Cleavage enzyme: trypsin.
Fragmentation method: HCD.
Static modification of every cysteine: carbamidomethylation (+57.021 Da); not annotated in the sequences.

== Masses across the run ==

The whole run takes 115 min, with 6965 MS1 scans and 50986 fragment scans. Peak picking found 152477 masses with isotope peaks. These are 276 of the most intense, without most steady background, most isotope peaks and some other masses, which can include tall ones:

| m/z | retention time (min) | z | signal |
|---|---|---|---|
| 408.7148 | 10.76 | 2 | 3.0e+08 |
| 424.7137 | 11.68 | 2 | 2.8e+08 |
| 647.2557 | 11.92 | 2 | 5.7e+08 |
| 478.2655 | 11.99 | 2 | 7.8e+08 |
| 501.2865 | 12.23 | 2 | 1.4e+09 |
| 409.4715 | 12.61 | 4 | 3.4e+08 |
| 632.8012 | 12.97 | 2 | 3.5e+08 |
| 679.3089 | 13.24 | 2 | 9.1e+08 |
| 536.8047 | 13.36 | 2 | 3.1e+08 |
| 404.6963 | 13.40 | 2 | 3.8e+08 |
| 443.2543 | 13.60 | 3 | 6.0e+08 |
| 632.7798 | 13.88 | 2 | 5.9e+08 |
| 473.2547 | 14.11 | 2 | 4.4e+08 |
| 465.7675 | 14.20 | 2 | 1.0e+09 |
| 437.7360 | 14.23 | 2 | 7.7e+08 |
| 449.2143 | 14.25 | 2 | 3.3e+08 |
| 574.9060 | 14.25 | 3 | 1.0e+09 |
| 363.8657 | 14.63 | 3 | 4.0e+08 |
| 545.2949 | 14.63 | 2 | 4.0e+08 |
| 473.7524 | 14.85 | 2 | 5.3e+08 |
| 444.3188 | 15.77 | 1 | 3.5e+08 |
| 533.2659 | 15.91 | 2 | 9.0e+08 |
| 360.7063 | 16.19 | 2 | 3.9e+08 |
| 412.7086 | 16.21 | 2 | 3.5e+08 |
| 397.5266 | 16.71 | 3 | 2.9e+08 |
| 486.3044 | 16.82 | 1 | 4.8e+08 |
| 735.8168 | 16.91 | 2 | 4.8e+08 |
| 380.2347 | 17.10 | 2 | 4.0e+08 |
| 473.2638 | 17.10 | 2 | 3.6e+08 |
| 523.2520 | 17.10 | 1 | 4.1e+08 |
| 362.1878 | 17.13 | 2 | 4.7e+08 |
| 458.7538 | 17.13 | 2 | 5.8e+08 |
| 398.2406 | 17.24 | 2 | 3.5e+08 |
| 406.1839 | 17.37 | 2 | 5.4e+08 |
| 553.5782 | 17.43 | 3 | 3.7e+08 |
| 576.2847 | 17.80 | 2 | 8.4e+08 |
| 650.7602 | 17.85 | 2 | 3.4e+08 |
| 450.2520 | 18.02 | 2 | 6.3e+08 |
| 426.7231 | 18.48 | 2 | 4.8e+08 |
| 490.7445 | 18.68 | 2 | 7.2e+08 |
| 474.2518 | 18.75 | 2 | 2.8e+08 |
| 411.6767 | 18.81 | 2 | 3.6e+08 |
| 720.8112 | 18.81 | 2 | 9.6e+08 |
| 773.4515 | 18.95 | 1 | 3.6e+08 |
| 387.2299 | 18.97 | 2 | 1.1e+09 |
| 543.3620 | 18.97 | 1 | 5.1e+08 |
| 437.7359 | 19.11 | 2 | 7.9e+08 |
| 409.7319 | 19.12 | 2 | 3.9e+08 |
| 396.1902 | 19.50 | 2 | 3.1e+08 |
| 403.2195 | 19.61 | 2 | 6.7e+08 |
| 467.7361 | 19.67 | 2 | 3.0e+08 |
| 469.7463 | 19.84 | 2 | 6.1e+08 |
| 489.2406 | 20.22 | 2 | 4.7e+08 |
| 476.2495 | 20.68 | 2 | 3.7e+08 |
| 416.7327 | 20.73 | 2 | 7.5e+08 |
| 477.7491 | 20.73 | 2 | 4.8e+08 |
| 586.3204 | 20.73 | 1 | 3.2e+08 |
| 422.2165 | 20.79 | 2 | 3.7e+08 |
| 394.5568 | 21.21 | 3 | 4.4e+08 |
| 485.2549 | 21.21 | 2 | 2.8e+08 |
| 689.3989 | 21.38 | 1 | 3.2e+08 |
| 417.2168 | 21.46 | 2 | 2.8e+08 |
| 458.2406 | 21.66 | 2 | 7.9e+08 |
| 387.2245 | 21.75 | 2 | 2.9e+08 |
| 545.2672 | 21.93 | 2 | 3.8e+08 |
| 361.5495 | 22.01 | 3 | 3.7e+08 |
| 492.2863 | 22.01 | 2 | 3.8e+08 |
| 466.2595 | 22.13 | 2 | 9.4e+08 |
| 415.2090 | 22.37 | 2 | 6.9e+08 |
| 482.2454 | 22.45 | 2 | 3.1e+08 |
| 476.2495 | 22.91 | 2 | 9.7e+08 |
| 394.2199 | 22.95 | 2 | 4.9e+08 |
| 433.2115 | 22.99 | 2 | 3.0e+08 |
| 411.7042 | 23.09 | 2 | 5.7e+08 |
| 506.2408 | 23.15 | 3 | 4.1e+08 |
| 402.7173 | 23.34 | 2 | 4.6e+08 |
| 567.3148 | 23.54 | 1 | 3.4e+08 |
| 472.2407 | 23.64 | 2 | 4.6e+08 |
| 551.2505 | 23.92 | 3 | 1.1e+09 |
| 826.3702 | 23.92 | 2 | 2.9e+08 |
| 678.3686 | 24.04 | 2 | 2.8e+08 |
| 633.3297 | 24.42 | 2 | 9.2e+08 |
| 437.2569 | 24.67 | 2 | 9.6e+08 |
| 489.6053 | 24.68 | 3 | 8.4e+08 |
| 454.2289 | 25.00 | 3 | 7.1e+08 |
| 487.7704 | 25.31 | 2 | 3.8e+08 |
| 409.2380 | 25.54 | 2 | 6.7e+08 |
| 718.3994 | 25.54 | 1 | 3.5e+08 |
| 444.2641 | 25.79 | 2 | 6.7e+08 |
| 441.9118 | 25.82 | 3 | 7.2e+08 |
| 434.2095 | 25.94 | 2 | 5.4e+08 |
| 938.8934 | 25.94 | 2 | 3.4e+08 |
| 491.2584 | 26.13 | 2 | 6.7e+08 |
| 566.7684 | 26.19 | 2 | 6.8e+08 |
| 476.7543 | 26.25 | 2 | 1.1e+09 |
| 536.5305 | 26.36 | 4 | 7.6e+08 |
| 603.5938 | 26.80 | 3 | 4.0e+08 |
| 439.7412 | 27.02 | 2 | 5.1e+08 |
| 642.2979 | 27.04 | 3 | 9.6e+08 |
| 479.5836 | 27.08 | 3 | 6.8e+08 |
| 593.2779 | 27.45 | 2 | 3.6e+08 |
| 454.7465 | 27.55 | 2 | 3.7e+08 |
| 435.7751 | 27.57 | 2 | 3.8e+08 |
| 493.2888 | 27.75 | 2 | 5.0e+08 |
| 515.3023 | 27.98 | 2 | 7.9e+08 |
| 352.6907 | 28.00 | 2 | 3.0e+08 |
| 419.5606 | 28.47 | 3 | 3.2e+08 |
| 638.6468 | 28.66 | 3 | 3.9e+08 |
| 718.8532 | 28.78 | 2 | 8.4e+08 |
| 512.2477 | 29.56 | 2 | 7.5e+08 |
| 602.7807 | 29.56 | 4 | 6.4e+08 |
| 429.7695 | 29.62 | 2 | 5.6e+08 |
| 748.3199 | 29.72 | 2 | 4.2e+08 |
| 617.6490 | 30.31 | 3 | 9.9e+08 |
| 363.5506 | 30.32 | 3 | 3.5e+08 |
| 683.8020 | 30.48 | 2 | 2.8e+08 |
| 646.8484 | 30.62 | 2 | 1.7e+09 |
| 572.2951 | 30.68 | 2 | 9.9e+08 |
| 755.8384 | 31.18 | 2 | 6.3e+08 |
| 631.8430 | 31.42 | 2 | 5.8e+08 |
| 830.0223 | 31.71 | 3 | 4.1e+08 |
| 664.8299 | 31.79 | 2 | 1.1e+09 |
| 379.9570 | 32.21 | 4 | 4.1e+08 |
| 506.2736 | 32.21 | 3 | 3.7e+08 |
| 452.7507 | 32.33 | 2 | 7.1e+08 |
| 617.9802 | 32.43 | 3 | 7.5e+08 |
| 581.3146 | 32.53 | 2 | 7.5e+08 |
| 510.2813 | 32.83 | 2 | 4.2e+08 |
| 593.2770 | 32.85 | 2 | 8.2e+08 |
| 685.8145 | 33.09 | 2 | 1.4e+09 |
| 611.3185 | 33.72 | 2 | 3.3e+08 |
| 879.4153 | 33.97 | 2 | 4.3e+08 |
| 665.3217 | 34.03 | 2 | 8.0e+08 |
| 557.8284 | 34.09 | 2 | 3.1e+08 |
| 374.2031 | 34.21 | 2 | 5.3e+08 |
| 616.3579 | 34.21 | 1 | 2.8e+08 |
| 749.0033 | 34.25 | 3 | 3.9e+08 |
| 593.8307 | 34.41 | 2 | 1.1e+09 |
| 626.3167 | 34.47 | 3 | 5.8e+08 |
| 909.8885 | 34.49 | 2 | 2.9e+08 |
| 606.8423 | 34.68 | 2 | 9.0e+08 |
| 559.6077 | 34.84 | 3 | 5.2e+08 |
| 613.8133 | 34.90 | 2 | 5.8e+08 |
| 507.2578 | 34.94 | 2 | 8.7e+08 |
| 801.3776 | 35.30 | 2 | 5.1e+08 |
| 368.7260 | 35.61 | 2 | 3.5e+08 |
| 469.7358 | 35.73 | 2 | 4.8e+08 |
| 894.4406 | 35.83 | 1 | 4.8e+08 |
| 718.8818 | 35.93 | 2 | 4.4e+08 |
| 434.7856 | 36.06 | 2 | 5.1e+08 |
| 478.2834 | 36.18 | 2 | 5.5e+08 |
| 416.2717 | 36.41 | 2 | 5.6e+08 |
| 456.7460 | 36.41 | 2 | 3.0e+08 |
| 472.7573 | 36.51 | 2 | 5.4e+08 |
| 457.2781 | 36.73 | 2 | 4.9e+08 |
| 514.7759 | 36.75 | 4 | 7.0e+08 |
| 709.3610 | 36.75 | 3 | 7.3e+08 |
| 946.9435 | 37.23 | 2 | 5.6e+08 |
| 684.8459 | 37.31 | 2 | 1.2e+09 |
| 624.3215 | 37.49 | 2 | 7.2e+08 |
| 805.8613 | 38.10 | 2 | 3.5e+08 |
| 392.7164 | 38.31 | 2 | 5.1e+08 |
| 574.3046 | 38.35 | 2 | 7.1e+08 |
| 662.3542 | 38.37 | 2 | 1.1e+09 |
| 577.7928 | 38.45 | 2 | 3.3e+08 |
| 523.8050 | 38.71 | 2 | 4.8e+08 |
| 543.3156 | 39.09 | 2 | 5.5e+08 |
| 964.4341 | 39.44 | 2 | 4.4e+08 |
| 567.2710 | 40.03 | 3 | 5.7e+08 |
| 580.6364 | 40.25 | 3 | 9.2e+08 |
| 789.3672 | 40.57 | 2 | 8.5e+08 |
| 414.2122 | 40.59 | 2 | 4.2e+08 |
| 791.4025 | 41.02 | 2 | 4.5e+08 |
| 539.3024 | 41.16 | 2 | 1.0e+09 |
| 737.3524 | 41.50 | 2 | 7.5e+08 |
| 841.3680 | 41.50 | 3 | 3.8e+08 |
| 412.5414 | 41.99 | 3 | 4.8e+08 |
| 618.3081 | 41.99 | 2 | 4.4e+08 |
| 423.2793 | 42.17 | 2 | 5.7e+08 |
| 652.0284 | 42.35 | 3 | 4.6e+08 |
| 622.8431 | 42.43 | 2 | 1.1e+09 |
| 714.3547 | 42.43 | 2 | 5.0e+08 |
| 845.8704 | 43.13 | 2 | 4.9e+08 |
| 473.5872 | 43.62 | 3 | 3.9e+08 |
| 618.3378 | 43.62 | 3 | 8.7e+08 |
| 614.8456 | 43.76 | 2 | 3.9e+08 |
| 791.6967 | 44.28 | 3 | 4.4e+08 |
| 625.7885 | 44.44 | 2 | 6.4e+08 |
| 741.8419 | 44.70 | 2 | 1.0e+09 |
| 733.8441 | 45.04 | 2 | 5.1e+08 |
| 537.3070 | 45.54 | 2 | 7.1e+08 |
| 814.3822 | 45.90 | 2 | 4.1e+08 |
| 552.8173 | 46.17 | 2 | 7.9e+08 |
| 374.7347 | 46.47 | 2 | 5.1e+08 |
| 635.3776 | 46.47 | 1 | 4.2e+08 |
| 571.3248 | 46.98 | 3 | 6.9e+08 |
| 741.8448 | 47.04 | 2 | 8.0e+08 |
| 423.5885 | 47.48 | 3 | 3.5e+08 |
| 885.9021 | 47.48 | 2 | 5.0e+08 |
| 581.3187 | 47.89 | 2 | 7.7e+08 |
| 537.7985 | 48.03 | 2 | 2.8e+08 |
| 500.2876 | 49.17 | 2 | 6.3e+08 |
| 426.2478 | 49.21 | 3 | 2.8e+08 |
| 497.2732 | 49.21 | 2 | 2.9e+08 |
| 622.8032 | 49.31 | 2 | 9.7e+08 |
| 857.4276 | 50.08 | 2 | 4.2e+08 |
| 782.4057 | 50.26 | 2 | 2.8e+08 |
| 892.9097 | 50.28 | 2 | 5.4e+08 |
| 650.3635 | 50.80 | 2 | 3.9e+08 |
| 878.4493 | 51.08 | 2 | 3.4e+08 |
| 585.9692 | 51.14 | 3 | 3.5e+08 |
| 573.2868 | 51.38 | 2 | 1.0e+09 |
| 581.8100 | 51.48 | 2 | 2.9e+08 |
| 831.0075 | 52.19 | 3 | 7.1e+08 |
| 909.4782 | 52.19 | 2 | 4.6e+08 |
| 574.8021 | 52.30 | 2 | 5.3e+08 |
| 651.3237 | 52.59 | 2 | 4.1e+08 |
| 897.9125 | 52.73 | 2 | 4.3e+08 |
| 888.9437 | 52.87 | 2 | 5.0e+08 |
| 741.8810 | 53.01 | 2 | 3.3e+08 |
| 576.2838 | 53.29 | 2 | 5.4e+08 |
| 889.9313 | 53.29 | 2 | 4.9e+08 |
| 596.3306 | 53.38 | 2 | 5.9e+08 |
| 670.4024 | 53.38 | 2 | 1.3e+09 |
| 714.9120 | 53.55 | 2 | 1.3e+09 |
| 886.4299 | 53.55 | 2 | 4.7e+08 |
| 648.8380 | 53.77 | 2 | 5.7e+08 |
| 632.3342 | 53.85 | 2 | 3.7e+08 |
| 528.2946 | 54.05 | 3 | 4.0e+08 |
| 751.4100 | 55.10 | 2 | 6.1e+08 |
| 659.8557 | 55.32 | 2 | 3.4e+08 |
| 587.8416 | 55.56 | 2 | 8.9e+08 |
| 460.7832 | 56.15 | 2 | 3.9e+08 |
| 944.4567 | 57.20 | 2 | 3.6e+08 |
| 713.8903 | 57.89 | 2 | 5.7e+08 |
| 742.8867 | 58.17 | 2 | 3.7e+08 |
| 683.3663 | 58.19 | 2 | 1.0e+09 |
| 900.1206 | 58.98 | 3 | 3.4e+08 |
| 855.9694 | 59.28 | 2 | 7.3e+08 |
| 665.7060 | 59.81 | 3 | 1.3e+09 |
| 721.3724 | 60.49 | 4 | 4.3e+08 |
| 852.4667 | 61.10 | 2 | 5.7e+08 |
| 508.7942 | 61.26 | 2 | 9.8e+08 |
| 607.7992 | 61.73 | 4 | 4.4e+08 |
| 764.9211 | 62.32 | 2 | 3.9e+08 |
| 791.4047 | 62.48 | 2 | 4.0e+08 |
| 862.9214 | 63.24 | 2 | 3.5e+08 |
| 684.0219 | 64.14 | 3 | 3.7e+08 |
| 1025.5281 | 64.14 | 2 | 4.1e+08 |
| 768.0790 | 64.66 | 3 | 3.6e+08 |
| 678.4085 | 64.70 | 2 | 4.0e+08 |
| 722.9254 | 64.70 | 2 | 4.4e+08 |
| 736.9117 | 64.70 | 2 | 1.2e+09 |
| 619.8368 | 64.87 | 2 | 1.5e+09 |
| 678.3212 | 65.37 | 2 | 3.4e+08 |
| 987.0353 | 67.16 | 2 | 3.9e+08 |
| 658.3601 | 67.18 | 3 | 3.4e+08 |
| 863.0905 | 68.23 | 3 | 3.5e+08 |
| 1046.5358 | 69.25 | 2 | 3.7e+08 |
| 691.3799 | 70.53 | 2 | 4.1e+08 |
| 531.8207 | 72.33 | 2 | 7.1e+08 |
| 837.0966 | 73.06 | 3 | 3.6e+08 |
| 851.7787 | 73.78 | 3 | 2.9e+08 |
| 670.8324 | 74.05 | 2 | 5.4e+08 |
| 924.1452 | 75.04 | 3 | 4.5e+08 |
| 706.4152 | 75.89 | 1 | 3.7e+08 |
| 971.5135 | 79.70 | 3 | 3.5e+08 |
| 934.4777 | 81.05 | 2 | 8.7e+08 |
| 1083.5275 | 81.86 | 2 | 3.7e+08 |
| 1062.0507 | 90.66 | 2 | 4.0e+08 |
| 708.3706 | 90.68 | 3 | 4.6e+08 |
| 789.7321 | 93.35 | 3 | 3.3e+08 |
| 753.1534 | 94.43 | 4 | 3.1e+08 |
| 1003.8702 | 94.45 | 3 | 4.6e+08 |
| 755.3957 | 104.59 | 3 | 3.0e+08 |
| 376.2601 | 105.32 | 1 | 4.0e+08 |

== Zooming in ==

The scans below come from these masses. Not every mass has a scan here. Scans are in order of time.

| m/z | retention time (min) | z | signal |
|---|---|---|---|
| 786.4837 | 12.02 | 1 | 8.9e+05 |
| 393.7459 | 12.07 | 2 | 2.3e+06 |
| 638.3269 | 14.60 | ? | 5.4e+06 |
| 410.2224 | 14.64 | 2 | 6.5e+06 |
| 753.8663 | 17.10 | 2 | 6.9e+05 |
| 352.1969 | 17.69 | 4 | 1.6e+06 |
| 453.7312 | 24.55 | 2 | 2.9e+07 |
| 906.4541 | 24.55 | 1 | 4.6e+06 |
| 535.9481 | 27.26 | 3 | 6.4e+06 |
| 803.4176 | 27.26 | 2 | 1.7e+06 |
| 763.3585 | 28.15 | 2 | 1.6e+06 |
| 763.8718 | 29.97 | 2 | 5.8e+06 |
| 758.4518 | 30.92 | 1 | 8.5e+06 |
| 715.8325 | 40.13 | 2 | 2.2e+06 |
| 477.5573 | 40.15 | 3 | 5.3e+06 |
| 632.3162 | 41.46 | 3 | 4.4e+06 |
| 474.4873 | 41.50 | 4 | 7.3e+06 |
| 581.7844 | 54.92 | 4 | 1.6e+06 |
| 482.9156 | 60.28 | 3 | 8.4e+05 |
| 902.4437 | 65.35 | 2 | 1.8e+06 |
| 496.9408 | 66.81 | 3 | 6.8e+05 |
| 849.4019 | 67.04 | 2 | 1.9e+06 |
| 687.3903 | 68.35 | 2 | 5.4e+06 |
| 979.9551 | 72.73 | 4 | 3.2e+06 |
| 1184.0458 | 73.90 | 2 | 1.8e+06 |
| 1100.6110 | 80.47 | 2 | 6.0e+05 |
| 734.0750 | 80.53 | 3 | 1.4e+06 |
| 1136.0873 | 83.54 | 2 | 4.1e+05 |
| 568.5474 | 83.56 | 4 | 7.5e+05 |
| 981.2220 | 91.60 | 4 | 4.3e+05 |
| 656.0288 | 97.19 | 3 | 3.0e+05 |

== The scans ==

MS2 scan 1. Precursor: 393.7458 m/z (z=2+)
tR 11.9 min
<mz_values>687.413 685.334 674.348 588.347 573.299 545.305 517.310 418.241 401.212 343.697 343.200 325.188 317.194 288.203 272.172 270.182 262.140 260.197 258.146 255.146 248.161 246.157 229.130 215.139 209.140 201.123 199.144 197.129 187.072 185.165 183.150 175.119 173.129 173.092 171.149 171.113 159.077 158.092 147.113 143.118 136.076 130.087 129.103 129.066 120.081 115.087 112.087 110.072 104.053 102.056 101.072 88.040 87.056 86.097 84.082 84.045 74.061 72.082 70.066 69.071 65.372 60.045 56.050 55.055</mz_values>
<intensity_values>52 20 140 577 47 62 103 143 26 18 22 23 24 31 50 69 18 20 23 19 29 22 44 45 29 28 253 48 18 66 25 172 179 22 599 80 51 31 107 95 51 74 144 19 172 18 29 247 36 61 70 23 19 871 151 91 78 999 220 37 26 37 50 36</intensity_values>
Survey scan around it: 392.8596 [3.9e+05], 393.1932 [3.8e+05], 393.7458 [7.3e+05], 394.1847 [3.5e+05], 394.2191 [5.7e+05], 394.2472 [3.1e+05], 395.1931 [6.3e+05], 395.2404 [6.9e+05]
Match: VVAVTAAR
Probability: 99%
Peak assignments:
  72.08 imm V
  171.15 a2
  588.35 y6
  199.14 b2
  173.13 VT-28 internal
  175.12 y1
  418.24 y4
  517.31 y5
  143.12 VA-28 internal
  171.11 VA internal
  74.06 imm T
  270.18 b3
  687.41 y7
  229.13 y2-17
  158.09 y1-17
  112.09 imm R-17
  201.12 VT internal
  401.21 y4-17
  317.19 y3
  173.09 TA internal
  246.16 y2
  343.20 AVTA internal

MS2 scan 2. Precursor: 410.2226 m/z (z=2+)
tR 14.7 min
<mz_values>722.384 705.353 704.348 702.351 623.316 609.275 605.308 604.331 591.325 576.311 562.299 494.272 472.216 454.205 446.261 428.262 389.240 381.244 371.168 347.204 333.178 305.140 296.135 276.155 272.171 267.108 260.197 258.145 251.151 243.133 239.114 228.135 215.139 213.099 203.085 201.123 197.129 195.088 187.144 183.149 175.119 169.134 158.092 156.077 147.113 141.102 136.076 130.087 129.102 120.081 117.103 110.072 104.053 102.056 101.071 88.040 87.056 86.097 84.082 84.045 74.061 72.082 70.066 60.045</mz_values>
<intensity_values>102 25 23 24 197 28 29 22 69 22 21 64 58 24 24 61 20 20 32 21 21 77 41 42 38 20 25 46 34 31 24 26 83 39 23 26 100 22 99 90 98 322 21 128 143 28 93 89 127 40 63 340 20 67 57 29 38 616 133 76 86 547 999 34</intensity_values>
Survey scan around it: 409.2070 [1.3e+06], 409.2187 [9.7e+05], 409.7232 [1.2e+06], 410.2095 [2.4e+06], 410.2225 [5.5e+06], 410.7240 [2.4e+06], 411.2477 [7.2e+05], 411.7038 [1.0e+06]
Match: PVEFTAR
Probability: 75%
Other possibilities: other (confidence 25%)
Peak assignments:
  70.07 imm P
  72.08 imm V
  169.13 a2
  623.32 y5
  722.38 y6
  197.13 b2
  175.12 y1
  74.06 imm T
  84.05 imm E-18
  102.06 imm E
  494.27 y4
  120.08 imm F
  605.31 y5-18
  705.35 y6-17
  158.09 y1-17
  347.20 y3

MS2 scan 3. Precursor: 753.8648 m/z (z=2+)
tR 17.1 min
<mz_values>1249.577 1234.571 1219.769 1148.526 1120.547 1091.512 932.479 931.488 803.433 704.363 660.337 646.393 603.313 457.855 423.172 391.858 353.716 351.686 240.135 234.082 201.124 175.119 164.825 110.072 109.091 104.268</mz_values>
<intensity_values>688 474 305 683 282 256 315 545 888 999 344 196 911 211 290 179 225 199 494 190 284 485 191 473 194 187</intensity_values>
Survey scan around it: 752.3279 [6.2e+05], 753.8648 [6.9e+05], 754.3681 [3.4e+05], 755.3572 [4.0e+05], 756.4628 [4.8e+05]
Match: GTVTGCQVTPTTER
Probability: 99%
Peak assignments:
  704.36 y6
  603.31 y5
  803.43 y7
  1249.58 y11
  1148.53 y10
  931.49 y8
  240.14 b3-18
  175.12 y1
  201.12 TV internal
  1091.51 y9

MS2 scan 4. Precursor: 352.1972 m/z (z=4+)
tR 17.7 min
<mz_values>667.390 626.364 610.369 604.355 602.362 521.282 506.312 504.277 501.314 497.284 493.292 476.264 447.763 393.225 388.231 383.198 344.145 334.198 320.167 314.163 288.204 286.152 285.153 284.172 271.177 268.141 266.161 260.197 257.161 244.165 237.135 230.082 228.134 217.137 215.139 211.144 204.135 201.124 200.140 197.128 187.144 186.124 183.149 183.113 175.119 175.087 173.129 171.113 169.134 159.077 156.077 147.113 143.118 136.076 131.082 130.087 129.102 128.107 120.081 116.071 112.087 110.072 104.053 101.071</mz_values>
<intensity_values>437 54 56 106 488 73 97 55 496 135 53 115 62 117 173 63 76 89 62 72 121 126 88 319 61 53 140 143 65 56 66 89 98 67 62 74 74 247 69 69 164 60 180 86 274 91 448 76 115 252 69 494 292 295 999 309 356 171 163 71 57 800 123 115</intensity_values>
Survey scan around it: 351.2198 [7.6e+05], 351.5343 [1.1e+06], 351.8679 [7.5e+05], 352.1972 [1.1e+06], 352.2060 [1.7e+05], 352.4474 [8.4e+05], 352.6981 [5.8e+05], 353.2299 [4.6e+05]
Match: PIMSTHIHQTIK
Probability: 50%
Other possibilities: other (confidence 50%)
Peak assignments:
  110.07 imm H
  147.11 y1
  129.10 y1-18
  130.09 y1-17
  183.15 a2
  260.20 y2
  104.05 imm M
  101.07 imm Q
  211.14 b2
  626.36 y5

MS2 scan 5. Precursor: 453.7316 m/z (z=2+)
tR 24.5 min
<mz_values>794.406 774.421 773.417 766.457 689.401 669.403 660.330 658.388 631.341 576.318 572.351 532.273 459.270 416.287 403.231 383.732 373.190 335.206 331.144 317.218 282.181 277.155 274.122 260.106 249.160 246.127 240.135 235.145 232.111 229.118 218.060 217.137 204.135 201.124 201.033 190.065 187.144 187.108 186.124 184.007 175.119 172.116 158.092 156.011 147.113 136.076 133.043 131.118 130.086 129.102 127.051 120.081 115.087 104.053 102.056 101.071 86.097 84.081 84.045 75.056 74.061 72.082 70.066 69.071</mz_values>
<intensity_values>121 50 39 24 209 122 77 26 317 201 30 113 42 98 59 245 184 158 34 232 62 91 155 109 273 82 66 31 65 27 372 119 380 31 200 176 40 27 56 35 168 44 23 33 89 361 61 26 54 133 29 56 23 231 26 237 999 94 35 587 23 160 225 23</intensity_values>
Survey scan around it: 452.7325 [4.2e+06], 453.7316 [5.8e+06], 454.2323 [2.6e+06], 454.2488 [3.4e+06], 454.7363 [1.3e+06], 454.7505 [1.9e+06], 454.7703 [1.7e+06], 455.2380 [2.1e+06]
Match: GCLCVIGK
Probability: 99%
Peak assignments:
  86.10 imm L/I
  204.14 y2
  218.06 b2
  317.22 y3
  689.40 y6
  576.32 y5
  373.19 LCV internal
  190.07 a2
  72.08 imm V
  129.10 y1-18
  416.29 y4
  84.08 imm K-17
  147.11 y1
  133.04 imm C(cam)
  186.12 y2-18
  130.09 y1-17
  331.14 b3
  187.11 y2-17

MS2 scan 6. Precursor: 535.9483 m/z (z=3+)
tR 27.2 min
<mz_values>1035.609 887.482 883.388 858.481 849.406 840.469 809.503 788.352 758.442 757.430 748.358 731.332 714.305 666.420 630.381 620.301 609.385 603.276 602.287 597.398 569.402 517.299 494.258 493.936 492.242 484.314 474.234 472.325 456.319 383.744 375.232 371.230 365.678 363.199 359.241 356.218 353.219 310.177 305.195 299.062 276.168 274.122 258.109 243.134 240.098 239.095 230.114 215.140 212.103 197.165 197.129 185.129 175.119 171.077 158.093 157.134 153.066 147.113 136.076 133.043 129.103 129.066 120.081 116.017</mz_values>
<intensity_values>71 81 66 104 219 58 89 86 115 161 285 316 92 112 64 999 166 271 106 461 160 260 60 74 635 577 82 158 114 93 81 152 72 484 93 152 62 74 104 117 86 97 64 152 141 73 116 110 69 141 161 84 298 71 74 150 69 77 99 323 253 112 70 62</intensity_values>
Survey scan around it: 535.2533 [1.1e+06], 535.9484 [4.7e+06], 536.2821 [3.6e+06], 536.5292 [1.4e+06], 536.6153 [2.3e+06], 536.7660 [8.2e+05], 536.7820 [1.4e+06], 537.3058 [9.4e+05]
Match: KLEILCTQQESTR
Probability: 99%
Peak assignments:
  620.30 y5
  492.24 y4
  484.31 b4
  363.20 y3
  597.40 b5
  133.04 imm C(cam)
  731.33 y6-17
  175.12 y1
  748.36 y6
  603.28 y5-17
  849.41 y7
  757.43 b6
  569.40 a5
  243.13 LE internal
  371.23 b3
  356.22 LEI internal
  240.10 QE-18 internal
  230.11 TQ internal
  456.32 a4
  215.14 LE-28 internal
  602.29 y5-18
  858.48 b7
  274.12 LC internal
  276.17 y2
  474.23 y4-18
  158.09 y1-17
  365.68 y6-18^2+
  212.10 TQ-18 internal
  258.11 QE internal
  353.22 b3-18
  840.47 b7-18
Likely interfering peptide: QIQEHEQNTPETVHLIAR/4 at m/z 536.53, with y3 359.24, y4 472.33, y5 609.39, y7 809.50

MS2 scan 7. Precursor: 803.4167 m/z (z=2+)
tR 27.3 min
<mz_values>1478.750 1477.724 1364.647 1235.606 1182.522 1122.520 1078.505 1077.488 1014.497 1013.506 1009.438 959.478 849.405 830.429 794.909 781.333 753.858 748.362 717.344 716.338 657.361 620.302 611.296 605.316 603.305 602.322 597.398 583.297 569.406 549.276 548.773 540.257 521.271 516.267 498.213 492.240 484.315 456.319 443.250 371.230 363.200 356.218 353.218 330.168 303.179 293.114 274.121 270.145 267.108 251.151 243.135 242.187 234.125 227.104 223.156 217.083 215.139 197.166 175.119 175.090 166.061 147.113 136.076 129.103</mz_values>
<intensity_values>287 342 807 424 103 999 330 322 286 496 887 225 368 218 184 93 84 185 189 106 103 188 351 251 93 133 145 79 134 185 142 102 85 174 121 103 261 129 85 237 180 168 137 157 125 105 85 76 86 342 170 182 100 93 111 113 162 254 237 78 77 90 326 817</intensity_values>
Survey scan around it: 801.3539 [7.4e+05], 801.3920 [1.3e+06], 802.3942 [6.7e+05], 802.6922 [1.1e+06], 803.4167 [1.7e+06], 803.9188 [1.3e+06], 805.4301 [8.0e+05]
The same neutral mass as scan 6, in a different charge state and at about the same time. The peaks in common include scan 6's b4, b5, y1, y3, y4, y5, y6 and y7.
Match: KLEILCTQQESTR
Probability: 99%
Peak assignments:
  1122.52 y9
  1009.44 y8
  1364.65 y11
  1235.61 y10
  849.41 y7
  1477.72 y12
  484.32 b4
  175.12 y1
  371.23 b3
  620.30 y5
  748.36 y6
  794.91 parent-17^2+
  242.19 b2
  363.20 y3
  243.14 LE internal
  356.22 LEI internal
  215.14 LE-28 internal
  597.40 b5
  353.22 b3-18
  569.41 a5
  456.32 a4
  217.08 ES internal
  492.24 y4
  274.12 LC internal

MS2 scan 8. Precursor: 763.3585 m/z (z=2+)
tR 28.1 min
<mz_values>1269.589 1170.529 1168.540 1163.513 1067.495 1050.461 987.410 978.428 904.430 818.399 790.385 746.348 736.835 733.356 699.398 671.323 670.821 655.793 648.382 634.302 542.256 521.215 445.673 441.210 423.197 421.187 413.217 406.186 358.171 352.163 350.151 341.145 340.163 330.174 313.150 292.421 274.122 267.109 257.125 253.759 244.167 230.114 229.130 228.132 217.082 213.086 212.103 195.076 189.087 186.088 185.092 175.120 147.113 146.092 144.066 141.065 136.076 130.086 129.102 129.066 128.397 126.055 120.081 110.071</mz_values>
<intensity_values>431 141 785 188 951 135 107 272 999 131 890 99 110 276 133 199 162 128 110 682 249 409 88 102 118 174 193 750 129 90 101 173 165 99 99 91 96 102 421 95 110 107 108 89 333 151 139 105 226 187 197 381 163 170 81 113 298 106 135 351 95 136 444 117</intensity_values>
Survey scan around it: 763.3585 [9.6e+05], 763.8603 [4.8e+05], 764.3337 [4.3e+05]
Match: AGQTTYNGVIDCAR
Probability: 99%
Peak assignments:
  904.43 y8
  1067.50 y9
  790.39 y7
  1168.54 y10
  406.19 y3
  634.30 y5
  1269.59 y11
  257.13 b3
  521.22 y4
  175.12 y1
  129.07 b2
  136.08 imm Y
  733.36 y6
  186.09 GQ internal
  341.15 b4-17
  340.16 b4-18
  212.10 QT-18 internal
  1050.46 y9-17
  358.17 b4
  229.13 a3
  230.11 QT internal
  441.21 b5-18
  330.17 a4

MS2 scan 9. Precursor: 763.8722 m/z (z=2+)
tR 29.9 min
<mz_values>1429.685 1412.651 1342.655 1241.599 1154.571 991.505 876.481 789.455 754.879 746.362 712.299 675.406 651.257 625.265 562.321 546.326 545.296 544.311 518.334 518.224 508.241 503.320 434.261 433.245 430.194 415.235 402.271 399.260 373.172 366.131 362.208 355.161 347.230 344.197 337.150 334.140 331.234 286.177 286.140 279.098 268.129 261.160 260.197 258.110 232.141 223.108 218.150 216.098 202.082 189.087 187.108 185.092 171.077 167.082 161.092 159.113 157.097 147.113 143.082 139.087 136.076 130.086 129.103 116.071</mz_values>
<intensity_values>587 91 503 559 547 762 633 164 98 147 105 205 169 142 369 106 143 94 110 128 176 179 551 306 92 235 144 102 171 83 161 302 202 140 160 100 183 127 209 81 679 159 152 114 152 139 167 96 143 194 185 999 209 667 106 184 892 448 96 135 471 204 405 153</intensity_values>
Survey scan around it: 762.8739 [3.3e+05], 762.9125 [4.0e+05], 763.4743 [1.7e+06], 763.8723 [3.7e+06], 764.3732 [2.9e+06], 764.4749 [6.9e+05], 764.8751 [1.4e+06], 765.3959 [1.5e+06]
Match: PSTSYDSNLQSSLK
Probability: 99%
Peak assignments:
  185.09 b2
  157.10 a2
  991.51 y9
  268.13 b3-18
  167.08 b2-18
  876.48 y8
  1429.69 y13
  1241.60 y11
  434.26 y4
  1154.57 y10
  1342.66 y12
  136.08 imm Y
  147.11 y1
  129.10 y1-18
  562.32 y5
  355.16 b4-18
  171.08 ST-18 internal
  286.14 b3
  675.41 y6
  130.09 y1-17
  347.23 y3
  189.09 ST internal
  373.17 b4
  651.26 b6
  789.46 y7
  260.20 y2
  202.08 SN internal
  545.30 y5-17
  518.22 b5-18
  161.09 ST-28 internal
  216.10 QS internal
  544.31 y5-18
  430.19 DSNL internal
  1412.65 y13-17
  366.13 SYD internal
  279.10 YD internal

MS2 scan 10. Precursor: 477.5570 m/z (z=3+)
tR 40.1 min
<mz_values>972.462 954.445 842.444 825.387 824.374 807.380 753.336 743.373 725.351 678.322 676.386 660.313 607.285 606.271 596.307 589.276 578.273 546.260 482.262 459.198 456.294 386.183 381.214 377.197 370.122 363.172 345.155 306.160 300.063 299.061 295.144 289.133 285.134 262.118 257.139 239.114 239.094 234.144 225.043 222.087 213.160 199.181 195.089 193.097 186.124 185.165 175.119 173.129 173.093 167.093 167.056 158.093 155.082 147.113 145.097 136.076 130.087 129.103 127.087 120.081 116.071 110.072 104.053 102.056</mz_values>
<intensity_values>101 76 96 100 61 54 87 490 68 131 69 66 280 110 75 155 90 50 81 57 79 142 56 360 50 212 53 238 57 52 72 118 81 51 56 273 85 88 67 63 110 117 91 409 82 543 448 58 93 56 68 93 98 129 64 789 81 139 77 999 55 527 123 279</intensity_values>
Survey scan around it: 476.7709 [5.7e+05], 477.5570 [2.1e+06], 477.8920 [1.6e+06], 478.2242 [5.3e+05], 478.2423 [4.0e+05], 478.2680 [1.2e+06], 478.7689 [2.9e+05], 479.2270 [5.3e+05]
Match: GYTHFFAETAMR
Probability: 99%
Peak assignments:
  120.08 imm F
  136.08 imm Y
  110.07 imm H
  175.12 y1
  193.10 a2
  377.20 y3
  607.29 y5
  102.06 imm E
  239.11 TH internal
  306.16 y2
  589.28 y5-18
  386.18 THF internal
  678.32 y6
  104.05 imm M
  289.13 y2-17
  606.27 b5
  972.46 y8
  825.39 y7
  155.08 TA-18 internal
  158.09 y1-17
  173.09 TA internal
  578.27 a5
  753.34 b6
  285.13 HF internal
  954.45 y8-18
  295.14 y5-18^2+
  660.31 y6-18
  145.10 TA-28 internal
  824.37 b7
  459.20 b4
  257.14 HF-28 internal
  807.38 y7-18
  546.26 y9-18^2+
Likely interfering peptide: LVFNTFSK/2 at m/z 478.27, with y1 147.11, b2 213.16, y2 234.14, y3 381.21, y4 482.26, y5 596.31, y6 743.37, y7 842.44

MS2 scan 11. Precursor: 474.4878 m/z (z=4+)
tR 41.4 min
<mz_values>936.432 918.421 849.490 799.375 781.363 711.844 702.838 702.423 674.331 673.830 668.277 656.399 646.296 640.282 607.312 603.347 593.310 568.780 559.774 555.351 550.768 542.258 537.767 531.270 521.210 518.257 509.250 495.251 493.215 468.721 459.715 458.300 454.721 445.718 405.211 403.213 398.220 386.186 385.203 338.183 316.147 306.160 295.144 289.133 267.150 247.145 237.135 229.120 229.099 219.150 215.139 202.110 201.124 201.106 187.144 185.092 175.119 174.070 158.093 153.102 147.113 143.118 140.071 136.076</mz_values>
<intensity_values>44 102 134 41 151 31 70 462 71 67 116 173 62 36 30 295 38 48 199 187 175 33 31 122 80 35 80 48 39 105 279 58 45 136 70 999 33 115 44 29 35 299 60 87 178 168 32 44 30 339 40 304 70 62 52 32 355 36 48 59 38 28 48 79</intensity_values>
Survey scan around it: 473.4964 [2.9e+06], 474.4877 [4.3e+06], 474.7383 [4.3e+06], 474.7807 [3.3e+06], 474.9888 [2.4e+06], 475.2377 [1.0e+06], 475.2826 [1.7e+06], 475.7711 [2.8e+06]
Match: ETGNHFIHVTLDGAPMR
Probability: 99%
Peak assignments:
  403.21 y3
  175.12 y1
  202.11 y3^2+
  306.16 y2
  459.72 b8-18^2+
  559.77 b10-18^2+
  781.36 b7-18
  531.27 y5
  668.28 b6-18
  386.19 y3-17
  468.72 b8^2+
  918.42 b8-18
  289.13 y2-17
  509.25 b9-18^2+
  521.21 b5-18
  674.33 b12-18^2+ M+1
  702.84 b13-17^2+
  201.12 VT internal
  673.83 b12-18^2+
  201.11 PM-28 internal
  646.30 y6
  187.14 TL-28 internal
  158.09 y1-17
  568.78 b10^2+
  385.20 y3-18
  936.43 b8
  229.12 LD internal
  799.38 b7
  215.14 TL internal
  518.26 b9^2+
  398.22 HFI internal
  237.14 HV internal
  229.10 PM internal
  338.18 HVT internal

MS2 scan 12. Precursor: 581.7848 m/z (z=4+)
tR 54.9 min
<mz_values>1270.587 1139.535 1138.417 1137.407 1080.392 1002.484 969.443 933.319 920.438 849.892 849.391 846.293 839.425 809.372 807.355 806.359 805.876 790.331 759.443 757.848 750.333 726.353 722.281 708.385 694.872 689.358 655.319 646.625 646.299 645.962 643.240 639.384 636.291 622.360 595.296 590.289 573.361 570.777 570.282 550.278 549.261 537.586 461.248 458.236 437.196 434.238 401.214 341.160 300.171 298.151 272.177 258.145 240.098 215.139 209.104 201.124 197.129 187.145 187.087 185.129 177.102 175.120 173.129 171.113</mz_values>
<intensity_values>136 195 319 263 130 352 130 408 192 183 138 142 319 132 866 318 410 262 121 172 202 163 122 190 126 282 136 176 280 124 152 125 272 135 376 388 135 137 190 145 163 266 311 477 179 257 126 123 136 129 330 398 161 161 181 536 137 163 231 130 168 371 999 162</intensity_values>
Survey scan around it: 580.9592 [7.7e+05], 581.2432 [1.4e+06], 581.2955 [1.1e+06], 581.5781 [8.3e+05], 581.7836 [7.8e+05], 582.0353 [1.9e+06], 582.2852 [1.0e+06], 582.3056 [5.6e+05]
Match: SLGIQQSPGWMHYMIHGPER
Probability: 99%
Peak assignments:
  173.13 a2
  201.12 b2
  458.24 y4
  805.88 y13^2+
  258.15 b3
  595.30 y5
  175.12 y1
  1002.48 y8
  839.43 y7
  537.59 y13^3+
  1139.54 y9
  708.39 y6
  570.28 y9^2+
  849.89 y14^2+ M+1
  849.39 y14^2+
  1270.59 y10
  298.15 y5^2+
  401.21 y3
  341.16 PGW internal
Likely interfering peptide: HAPMISDETWAIIEK/3 at m/z 580.96, with b2 209.10, b4 437.20, b5 550.28, y5 573.36, y6 759.44

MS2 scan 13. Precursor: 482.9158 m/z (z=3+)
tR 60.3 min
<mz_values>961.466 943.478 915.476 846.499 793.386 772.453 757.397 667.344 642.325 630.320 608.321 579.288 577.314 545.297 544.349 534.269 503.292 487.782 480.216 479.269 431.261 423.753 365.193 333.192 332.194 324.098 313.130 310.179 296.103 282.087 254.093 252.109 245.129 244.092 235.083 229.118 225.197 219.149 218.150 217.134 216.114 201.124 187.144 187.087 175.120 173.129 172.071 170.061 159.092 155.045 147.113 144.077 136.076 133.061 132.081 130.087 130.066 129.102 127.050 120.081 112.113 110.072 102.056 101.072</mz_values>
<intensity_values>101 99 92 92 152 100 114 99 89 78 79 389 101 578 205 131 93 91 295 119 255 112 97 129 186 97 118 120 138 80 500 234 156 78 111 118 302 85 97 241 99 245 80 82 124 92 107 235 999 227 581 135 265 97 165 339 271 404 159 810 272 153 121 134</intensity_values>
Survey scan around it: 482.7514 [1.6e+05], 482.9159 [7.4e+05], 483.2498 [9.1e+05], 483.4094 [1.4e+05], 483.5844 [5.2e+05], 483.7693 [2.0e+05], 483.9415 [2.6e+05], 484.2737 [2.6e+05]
Match: NGWDQLRPFWK
Probability: 99%
Peak assignments:
  159.09 imm W
  120.08 imm F
  147.11 y1
  545.30 y8^2+
  129.10 y1-18
  130.09 y1-17
  155.05 b2-17
  144.08 a2
  101.07 imm Q
  333.19 y2
  479.27 y7-17^2+
  423.75 y6^2+
  172.07 b2
  577.31 y4
  846.50 y6
  487.78 y7^2+

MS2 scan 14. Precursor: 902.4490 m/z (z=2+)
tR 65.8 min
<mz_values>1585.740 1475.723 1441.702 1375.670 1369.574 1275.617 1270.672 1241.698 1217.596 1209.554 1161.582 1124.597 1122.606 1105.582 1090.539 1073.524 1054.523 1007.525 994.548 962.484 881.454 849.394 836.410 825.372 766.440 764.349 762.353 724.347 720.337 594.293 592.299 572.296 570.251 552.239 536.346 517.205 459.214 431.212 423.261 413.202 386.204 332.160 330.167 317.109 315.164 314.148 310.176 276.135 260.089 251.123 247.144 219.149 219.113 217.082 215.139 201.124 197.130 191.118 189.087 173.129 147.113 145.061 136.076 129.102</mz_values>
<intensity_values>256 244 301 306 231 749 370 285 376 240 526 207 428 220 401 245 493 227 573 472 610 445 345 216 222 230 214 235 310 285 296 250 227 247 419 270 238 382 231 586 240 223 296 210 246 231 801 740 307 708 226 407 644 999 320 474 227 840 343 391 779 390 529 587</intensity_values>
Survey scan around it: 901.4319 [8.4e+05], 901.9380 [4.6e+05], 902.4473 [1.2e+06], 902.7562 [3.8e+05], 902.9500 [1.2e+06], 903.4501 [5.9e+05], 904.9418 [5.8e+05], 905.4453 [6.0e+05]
Match: FAGSGDFQLDTELLYK
Probability: 99%
Peak assignments:
  191.12 a2
  310.18 y2
  147.11 y1
  276.14 b3
  219.11 b2
  129.10 y1-18
  994.55 y8
  136.08 imm Y
  1122.61 y9
  536.35 y4
  260.09 SGD internal
  330.17 LDT internal
  517.21 b6-18
  423.26 y3
  766.44 y6
  1105.58 y9-17
  317.11 GSGD internal

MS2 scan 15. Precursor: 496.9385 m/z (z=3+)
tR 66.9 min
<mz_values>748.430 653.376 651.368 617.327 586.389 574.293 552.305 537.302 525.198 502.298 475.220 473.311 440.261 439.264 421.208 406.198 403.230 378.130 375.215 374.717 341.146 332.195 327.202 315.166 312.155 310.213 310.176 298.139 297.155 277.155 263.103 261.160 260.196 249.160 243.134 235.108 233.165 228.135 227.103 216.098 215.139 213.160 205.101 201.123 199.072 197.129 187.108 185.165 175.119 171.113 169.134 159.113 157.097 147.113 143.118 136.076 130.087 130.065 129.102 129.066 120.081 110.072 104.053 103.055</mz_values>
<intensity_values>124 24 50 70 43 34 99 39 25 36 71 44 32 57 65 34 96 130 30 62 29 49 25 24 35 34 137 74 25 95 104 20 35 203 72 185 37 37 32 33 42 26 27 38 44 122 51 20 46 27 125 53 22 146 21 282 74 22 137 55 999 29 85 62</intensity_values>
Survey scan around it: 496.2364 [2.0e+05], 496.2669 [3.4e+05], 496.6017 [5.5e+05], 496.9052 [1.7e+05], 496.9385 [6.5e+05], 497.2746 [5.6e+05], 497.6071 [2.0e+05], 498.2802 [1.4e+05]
Match: GASVTPENFLNVLK
Probability: 90%
Peak assignments:
  120.08 imm F
  147.11 y1
  129.10 y1-18
  130.09 y1-17
  129.07 b2
  473.31 y4
  586.39 y5
  537.30 y9^2+
  260.20 y2
  216.10 b3
  341.15 PEN internal
  327.20 LNV internal
  297.16 b4-18
  315.17 b4

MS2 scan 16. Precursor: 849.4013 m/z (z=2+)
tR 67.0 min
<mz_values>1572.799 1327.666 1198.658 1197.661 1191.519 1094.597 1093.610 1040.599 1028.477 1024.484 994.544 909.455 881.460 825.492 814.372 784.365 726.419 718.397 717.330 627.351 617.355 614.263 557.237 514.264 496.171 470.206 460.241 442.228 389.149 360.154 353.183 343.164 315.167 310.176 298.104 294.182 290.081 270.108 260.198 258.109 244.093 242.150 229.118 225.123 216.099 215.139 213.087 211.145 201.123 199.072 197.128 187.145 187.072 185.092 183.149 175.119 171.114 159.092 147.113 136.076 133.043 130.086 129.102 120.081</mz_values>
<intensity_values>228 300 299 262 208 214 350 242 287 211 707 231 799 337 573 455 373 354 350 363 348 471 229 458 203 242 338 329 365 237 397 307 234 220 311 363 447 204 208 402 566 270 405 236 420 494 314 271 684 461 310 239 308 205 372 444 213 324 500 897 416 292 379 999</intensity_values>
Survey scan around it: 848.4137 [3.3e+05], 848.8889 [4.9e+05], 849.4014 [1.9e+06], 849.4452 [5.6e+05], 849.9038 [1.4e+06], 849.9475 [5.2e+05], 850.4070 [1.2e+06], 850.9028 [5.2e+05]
Match: EGECEVLYTVEEIK
Probability: 99%
Peak assignments:
  136.08 imm Y
  881.46 y7
  994.54 y8
  147.11 y1
  133.04 imm C(cam)
  129.10 y1-18
  389.15 CEV internal
  718.40 y6
  1093.61 y9
  617.36 y5
  298.10 b3-18
  187.07 b2
  130.09 y1-17
  260.20 y2

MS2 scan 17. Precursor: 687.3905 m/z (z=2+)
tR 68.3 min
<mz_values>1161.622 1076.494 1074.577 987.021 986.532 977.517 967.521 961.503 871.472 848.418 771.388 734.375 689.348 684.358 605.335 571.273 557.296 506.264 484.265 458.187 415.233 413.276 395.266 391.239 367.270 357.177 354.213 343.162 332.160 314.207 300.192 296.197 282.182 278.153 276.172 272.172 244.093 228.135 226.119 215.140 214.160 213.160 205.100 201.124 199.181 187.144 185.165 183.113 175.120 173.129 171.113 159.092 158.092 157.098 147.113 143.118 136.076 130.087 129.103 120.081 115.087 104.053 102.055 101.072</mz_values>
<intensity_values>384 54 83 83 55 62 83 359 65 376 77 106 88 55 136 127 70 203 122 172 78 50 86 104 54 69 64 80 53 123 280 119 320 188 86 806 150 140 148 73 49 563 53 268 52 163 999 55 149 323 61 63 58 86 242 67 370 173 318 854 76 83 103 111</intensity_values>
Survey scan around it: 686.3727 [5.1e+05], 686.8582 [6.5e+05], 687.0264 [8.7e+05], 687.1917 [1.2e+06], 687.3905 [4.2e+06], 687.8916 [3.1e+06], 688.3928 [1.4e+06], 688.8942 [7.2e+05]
Match: VLSLLNEVDIMK
Probability: 99%
Peak assignments:
  185.17 a2
  213.16 b2
  1161.62 y10
  848.42 y7
  961.50 y8
  173.13 LS-28 internal
  282.18 b3-18
  129.10 y1-18
  300.19 b3
  201.12 LS internal
  147.11 y1
  506.26 y4
  278.15 y2
  130.09 y1-17
  458.19 NEVD internal
  244.09 NE internal
  228.14 LN internal
  605.34 y5
  314.21 LSL internal
  296.20 LSL-18 internal
  734.38 y6
  391.24 y3
  102.06 imm E
  395.27 b4-18
  104.05 imm M
  343.16 NEV internal
  357.18 LNE internal
  183.11 LS-18 internal
  413.28 b4

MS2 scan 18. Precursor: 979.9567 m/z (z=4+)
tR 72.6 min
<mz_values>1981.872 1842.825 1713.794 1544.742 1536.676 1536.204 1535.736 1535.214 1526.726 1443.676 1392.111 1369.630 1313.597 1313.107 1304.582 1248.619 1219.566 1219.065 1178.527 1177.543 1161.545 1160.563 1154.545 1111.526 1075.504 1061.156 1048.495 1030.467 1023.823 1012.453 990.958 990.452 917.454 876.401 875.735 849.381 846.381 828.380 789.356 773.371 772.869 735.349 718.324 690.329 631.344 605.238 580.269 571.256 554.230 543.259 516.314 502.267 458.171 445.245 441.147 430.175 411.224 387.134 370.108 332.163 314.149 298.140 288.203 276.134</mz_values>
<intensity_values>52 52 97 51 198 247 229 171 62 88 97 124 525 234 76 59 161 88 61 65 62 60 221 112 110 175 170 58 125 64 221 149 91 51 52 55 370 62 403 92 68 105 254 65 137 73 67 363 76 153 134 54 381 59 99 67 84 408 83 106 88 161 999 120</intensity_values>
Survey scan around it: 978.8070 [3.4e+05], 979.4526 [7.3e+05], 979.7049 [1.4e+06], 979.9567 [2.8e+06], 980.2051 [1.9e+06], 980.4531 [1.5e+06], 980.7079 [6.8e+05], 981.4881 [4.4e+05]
Match: CPEALFQPSFLGMESAGIHETSYNSIMKCDIDIR
Probability: 90%
Peak assignments:
  288.20 y2
  387.13 b3
  458.17 b4
  846.38 b7
  571.26 b5
  718.32 b6
  298.14 PEA internal
  543.26 a5
  631.34 y5
  516.31 y4
  332.16 PSF internal
  314.15 PSF-18 internal
  411.22 PEAL internal
  430.18 a4
  1177.54 b10
  690.33 a6
  1012.45 b9-18
  828.38 b7-18
  445.25 PSFL internal
  1030.47 b9
  502.27 PSFLG internal
  876.40 y23^3+

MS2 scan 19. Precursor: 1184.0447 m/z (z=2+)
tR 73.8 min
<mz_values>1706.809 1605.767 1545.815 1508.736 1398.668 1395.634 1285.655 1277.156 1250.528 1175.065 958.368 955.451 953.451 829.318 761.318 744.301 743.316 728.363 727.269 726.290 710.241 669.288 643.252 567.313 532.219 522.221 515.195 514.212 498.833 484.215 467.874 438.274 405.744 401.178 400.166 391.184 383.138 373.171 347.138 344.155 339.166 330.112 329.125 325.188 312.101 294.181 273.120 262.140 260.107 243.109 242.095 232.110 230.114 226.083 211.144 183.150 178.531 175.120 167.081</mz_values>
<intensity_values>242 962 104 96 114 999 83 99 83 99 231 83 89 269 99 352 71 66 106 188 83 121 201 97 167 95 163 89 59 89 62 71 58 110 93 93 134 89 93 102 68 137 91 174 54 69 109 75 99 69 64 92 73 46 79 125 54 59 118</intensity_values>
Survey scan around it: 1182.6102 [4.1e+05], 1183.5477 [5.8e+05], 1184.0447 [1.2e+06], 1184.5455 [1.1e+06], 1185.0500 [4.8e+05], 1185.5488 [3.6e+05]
Match: QMSANQTPIPLNIECFMEDK isolated at M+1
Probability: 99%
Peak assignments:
  1395.63 y11
  1605.77 y13
  744.30 b7-17
  829.32 y6
  1706.81 y14
  958.37 y7
  643.25 b6-17
  325.19 PLN internal
  532.22 b5
  515.20 b5-17
  330.11 b3-17
  183.15 PI-28 internal
  669.29 y5
  401.18 SANQ internal
  273.12 SAN internal
  344.16 NQT internal
  761.32 b7
  260.11 b2
  567.31 PLNIE internal
  1508.74 y12
  522.22 y4
  391.18 y3
  347.14 b3
  400.17 b4-18
  232.11 a2
  329.13 b3-18
  373.17 y3-18
  953.45 b9-18
  514.21 b5-18
  211.14 PI internal
  262.14 y2
  230.11 QT internal
  743.32 b7-18
  438.27 IPLN internal
  243.11 NQ internal
  242.10 b2-18

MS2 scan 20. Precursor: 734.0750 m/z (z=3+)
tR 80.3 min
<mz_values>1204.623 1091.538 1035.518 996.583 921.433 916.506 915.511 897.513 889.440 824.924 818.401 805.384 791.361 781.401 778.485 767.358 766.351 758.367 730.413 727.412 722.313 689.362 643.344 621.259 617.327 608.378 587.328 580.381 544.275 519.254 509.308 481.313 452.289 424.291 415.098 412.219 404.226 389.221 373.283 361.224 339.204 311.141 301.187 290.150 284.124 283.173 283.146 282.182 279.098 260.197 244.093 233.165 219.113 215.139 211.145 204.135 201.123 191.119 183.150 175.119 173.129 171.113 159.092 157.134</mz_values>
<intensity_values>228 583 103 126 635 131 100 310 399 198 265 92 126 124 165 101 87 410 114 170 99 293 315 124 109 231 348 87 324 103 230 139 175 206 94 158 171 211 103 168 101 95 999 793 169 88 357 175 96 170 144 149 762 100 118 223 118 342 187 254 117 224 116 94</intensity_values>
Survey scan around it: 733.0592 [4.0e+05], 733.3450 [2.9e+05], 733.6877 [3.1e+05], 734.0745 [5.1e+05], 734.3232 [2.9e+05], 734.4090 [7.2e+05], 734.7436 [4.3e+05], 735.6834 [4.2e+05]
Match: FAAVPLAGLGVIGIYDVNEPGK
Probability: 99%
Peak assignments:
  301.19 y3
  290.15 b3
  219.11 b2
  921.43 y8
  1091.54 y10
  758.37 y7
  191.12 a2
  544.28 y5
  643.34 y6
  897.51 b10
  509.31 PLAGLG internal
  1204.62 y11
  171.11 AV internal
  204.14 y2
  389.22 b4
  183.15 PL-28 internal
  282.18 PLA internal
  452.29 PLAGL internal
  727.41 b8
  284.12 EPG internal
  361.22 a4
  412.22 y4-18
  244.09 NE internal
  996.58 b11
  211.15 PL internal
  339.20 AAVP internal
  279.10 YD internal

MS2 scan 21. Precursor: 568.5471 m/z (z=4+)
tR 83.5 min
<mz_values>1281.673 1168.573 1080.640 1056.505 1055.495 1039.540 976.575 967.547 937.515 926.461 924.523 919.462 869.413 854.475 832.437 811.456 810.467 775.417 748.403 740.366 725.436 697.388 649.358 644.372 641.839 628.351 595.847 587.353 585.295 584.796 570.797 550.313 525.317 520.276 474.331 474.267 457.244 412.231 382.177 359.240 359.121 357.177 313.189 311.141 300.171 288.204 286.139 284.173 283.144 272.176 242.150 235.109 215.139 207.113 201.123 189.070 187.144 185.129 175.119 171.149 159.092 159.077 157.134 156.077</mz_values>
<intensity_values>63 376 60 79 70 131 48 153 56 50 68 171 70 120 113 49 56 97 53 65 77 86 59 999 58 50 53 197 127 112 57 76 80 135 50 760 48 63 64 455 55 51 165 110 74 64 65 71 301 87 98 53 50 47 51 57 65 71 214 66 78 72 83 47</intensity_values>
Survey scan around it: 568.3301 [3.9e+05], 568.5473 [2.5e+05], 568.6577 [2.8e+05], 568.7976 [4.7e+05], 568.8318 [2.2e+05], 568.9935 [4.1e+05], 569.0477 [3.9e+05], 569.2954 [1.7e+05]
Match: IWLHFLNDELASGMGLDALR
Probability: 99%
Peak assignments:
  644.37 y6
  474.27 y4
  359.24 y3
  1168.57 b9
  175.12 y1
  587.35 y5
  919.46 y9
  520.28 b8^2+
  1039.54 b8
  585.30 b9^2+ M+1
  832.44 y8
  584.80 b9^2+
  775.42 y7
  272.18 a2
  697.39 b5
  157.13 LA-28 internal
  159.09 imm W
  550.31 b4
  300.17 b2
  159.08 AS internal
  185.13 LA internal
  924.52 b7
  740.37 b13-17^2+
  286.14 GLD internal
  288.20 y2
  1281.67 b10
  189.07 GM internal
  810.47 b6
  359.12 NDE internal
  357.18 GLDA internal
  457.24 y4-17
Likely interfering peptide: YFALQILETVIQHK/3 at m/z 568.32, with y2 284.17, b2 311.14, b3 382.18, y3 412.23, y4 525.32, y6 725.44, y7 854.48, y9 1080.64

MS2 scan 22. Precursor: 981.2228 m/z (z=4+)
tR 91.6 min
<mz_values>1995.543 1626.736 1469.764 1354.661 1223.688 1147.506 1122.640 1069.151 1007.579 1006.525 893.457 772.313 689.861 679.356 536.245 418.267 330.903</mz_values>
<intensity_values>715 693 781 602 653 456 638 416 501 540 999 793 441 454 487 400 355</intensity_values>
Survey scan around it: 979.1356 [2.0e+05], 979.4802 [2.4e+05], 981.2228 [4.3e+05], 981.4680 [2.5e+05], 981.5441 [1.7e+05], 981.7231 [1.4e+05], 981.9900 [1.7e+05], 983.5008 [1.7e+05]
Match: TEPHAPIFIVGQSTEDDEQSIANVIDELVHEDDEK isolated at M+2
Probability: 45%
Other possibilities: TEPHAPIFIVGQSTEDDEQSIAN[+0.9840]VIDELVHEDDEK isolated at M+1 (confidence 10%); other (confidence 45%)
A deamidated peptide is hard to tell from a heavier isotope of the unmodified one.
Peak assignments for the leading candidate:
  893.46 b8
  772.31 y6
  1006.53 b9
  536.25 b5

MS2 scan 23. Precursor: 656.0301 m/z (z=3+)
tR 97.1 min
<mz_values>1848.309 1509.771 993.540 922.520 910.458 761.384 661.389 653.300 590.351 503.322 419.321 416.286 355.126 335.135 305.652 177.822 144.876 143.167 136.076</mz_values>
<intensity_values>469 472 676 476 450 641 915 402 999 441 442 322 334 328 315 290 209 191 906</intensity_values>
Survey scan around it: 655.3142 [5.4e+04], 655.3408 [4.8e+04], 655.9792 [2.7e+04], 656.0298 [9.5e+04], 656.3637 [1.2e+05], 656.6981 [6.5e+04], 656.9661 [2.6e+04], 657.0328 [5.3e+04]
Match: YGNVIDVVIANFASSGLVK
Probability: 90%
Peak assignments:
  590.35 y6
  661.39 y7
  136.08 imm Y
  993.54 y10
  761.38 b7
  503.32 y5
  335.14 b3
  416.29 y4

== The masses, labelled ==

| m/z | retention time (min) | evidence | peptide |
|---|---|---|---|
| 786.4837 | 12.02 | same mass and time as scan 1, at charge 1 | VVAVTAAR |
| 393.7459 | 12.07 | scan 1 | VVAVTAAR |
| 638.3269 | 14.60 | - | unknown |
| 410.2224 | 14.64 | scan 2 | PVEFTAR (uncertain) |
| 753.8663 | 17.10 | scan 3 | GTVTGCQVTPTTER |
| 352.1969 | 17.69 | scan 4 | PIMSTHIHQTIK (only a guess) |
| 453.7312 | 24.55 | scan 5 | GCLCVIGK |
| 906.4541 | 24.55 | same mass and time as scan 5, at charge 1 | GCLCVIGK |
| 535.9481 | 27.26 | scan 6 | KLEILCTQQESTR |
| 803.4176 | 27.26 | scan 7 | KLEILCTQQESTR |
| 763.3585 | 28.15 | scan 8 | AGQTTYNGVIDCAR |
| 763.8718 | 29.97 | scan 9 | PSTSYDSNLQSSLK |
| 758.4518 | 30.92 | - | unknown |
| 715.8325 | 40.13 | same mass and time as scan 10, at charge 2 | GYTHFFAETAMR |
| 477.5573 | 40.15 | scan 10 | GYTHFFAETAMR |
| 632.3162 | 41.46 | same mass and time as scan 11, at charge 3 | ETGNHFIHVTLDGAPMR |
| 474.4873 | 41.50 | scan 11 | ETGNHFIHVTLDGAPMR |
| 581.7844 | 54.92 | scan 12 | SLGIQQSPGWMHYMIHGPER |
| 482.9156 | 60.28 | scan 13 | NGWDQLRPFWK |
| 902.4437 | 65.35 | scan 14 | FAGSGDFQLDTELLYK |
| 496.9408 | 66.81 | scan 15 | GASVTPENFLNVLK |
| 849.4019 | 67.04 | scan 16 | EGECEVLYTVEEIK |
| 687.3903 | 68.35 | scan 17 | VLSLLNEVDIMK |
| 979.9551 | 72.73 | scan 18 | CPEALFQPSFLGMESAGIHETSYNSIMKCDIDIR |
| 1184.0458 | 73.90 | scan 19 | QMSANQTPIPLNIECFMEDK isolated at M+1 |
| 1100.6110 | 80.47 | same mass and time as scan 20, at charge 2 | FAAVPLAGLGVIGIYDVNEPGK |
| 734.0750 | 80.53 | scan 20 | FAAVPLAGLGVIGIYDVNEPGK |
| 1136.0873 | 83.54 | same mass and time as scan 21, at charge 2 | IWLHFLNDELASGMGLDALR |
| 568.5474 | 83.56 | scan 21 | IWLHFLNDELASGMGLDALR |
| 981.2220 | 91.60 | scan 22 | TEPHAPIFIVGQSTEDDEQSIANVIDELVHEDDEK isolated at M+2 (only a guess) |
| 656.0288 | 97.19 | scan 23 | YGNVIDVVIANFASSGLVK |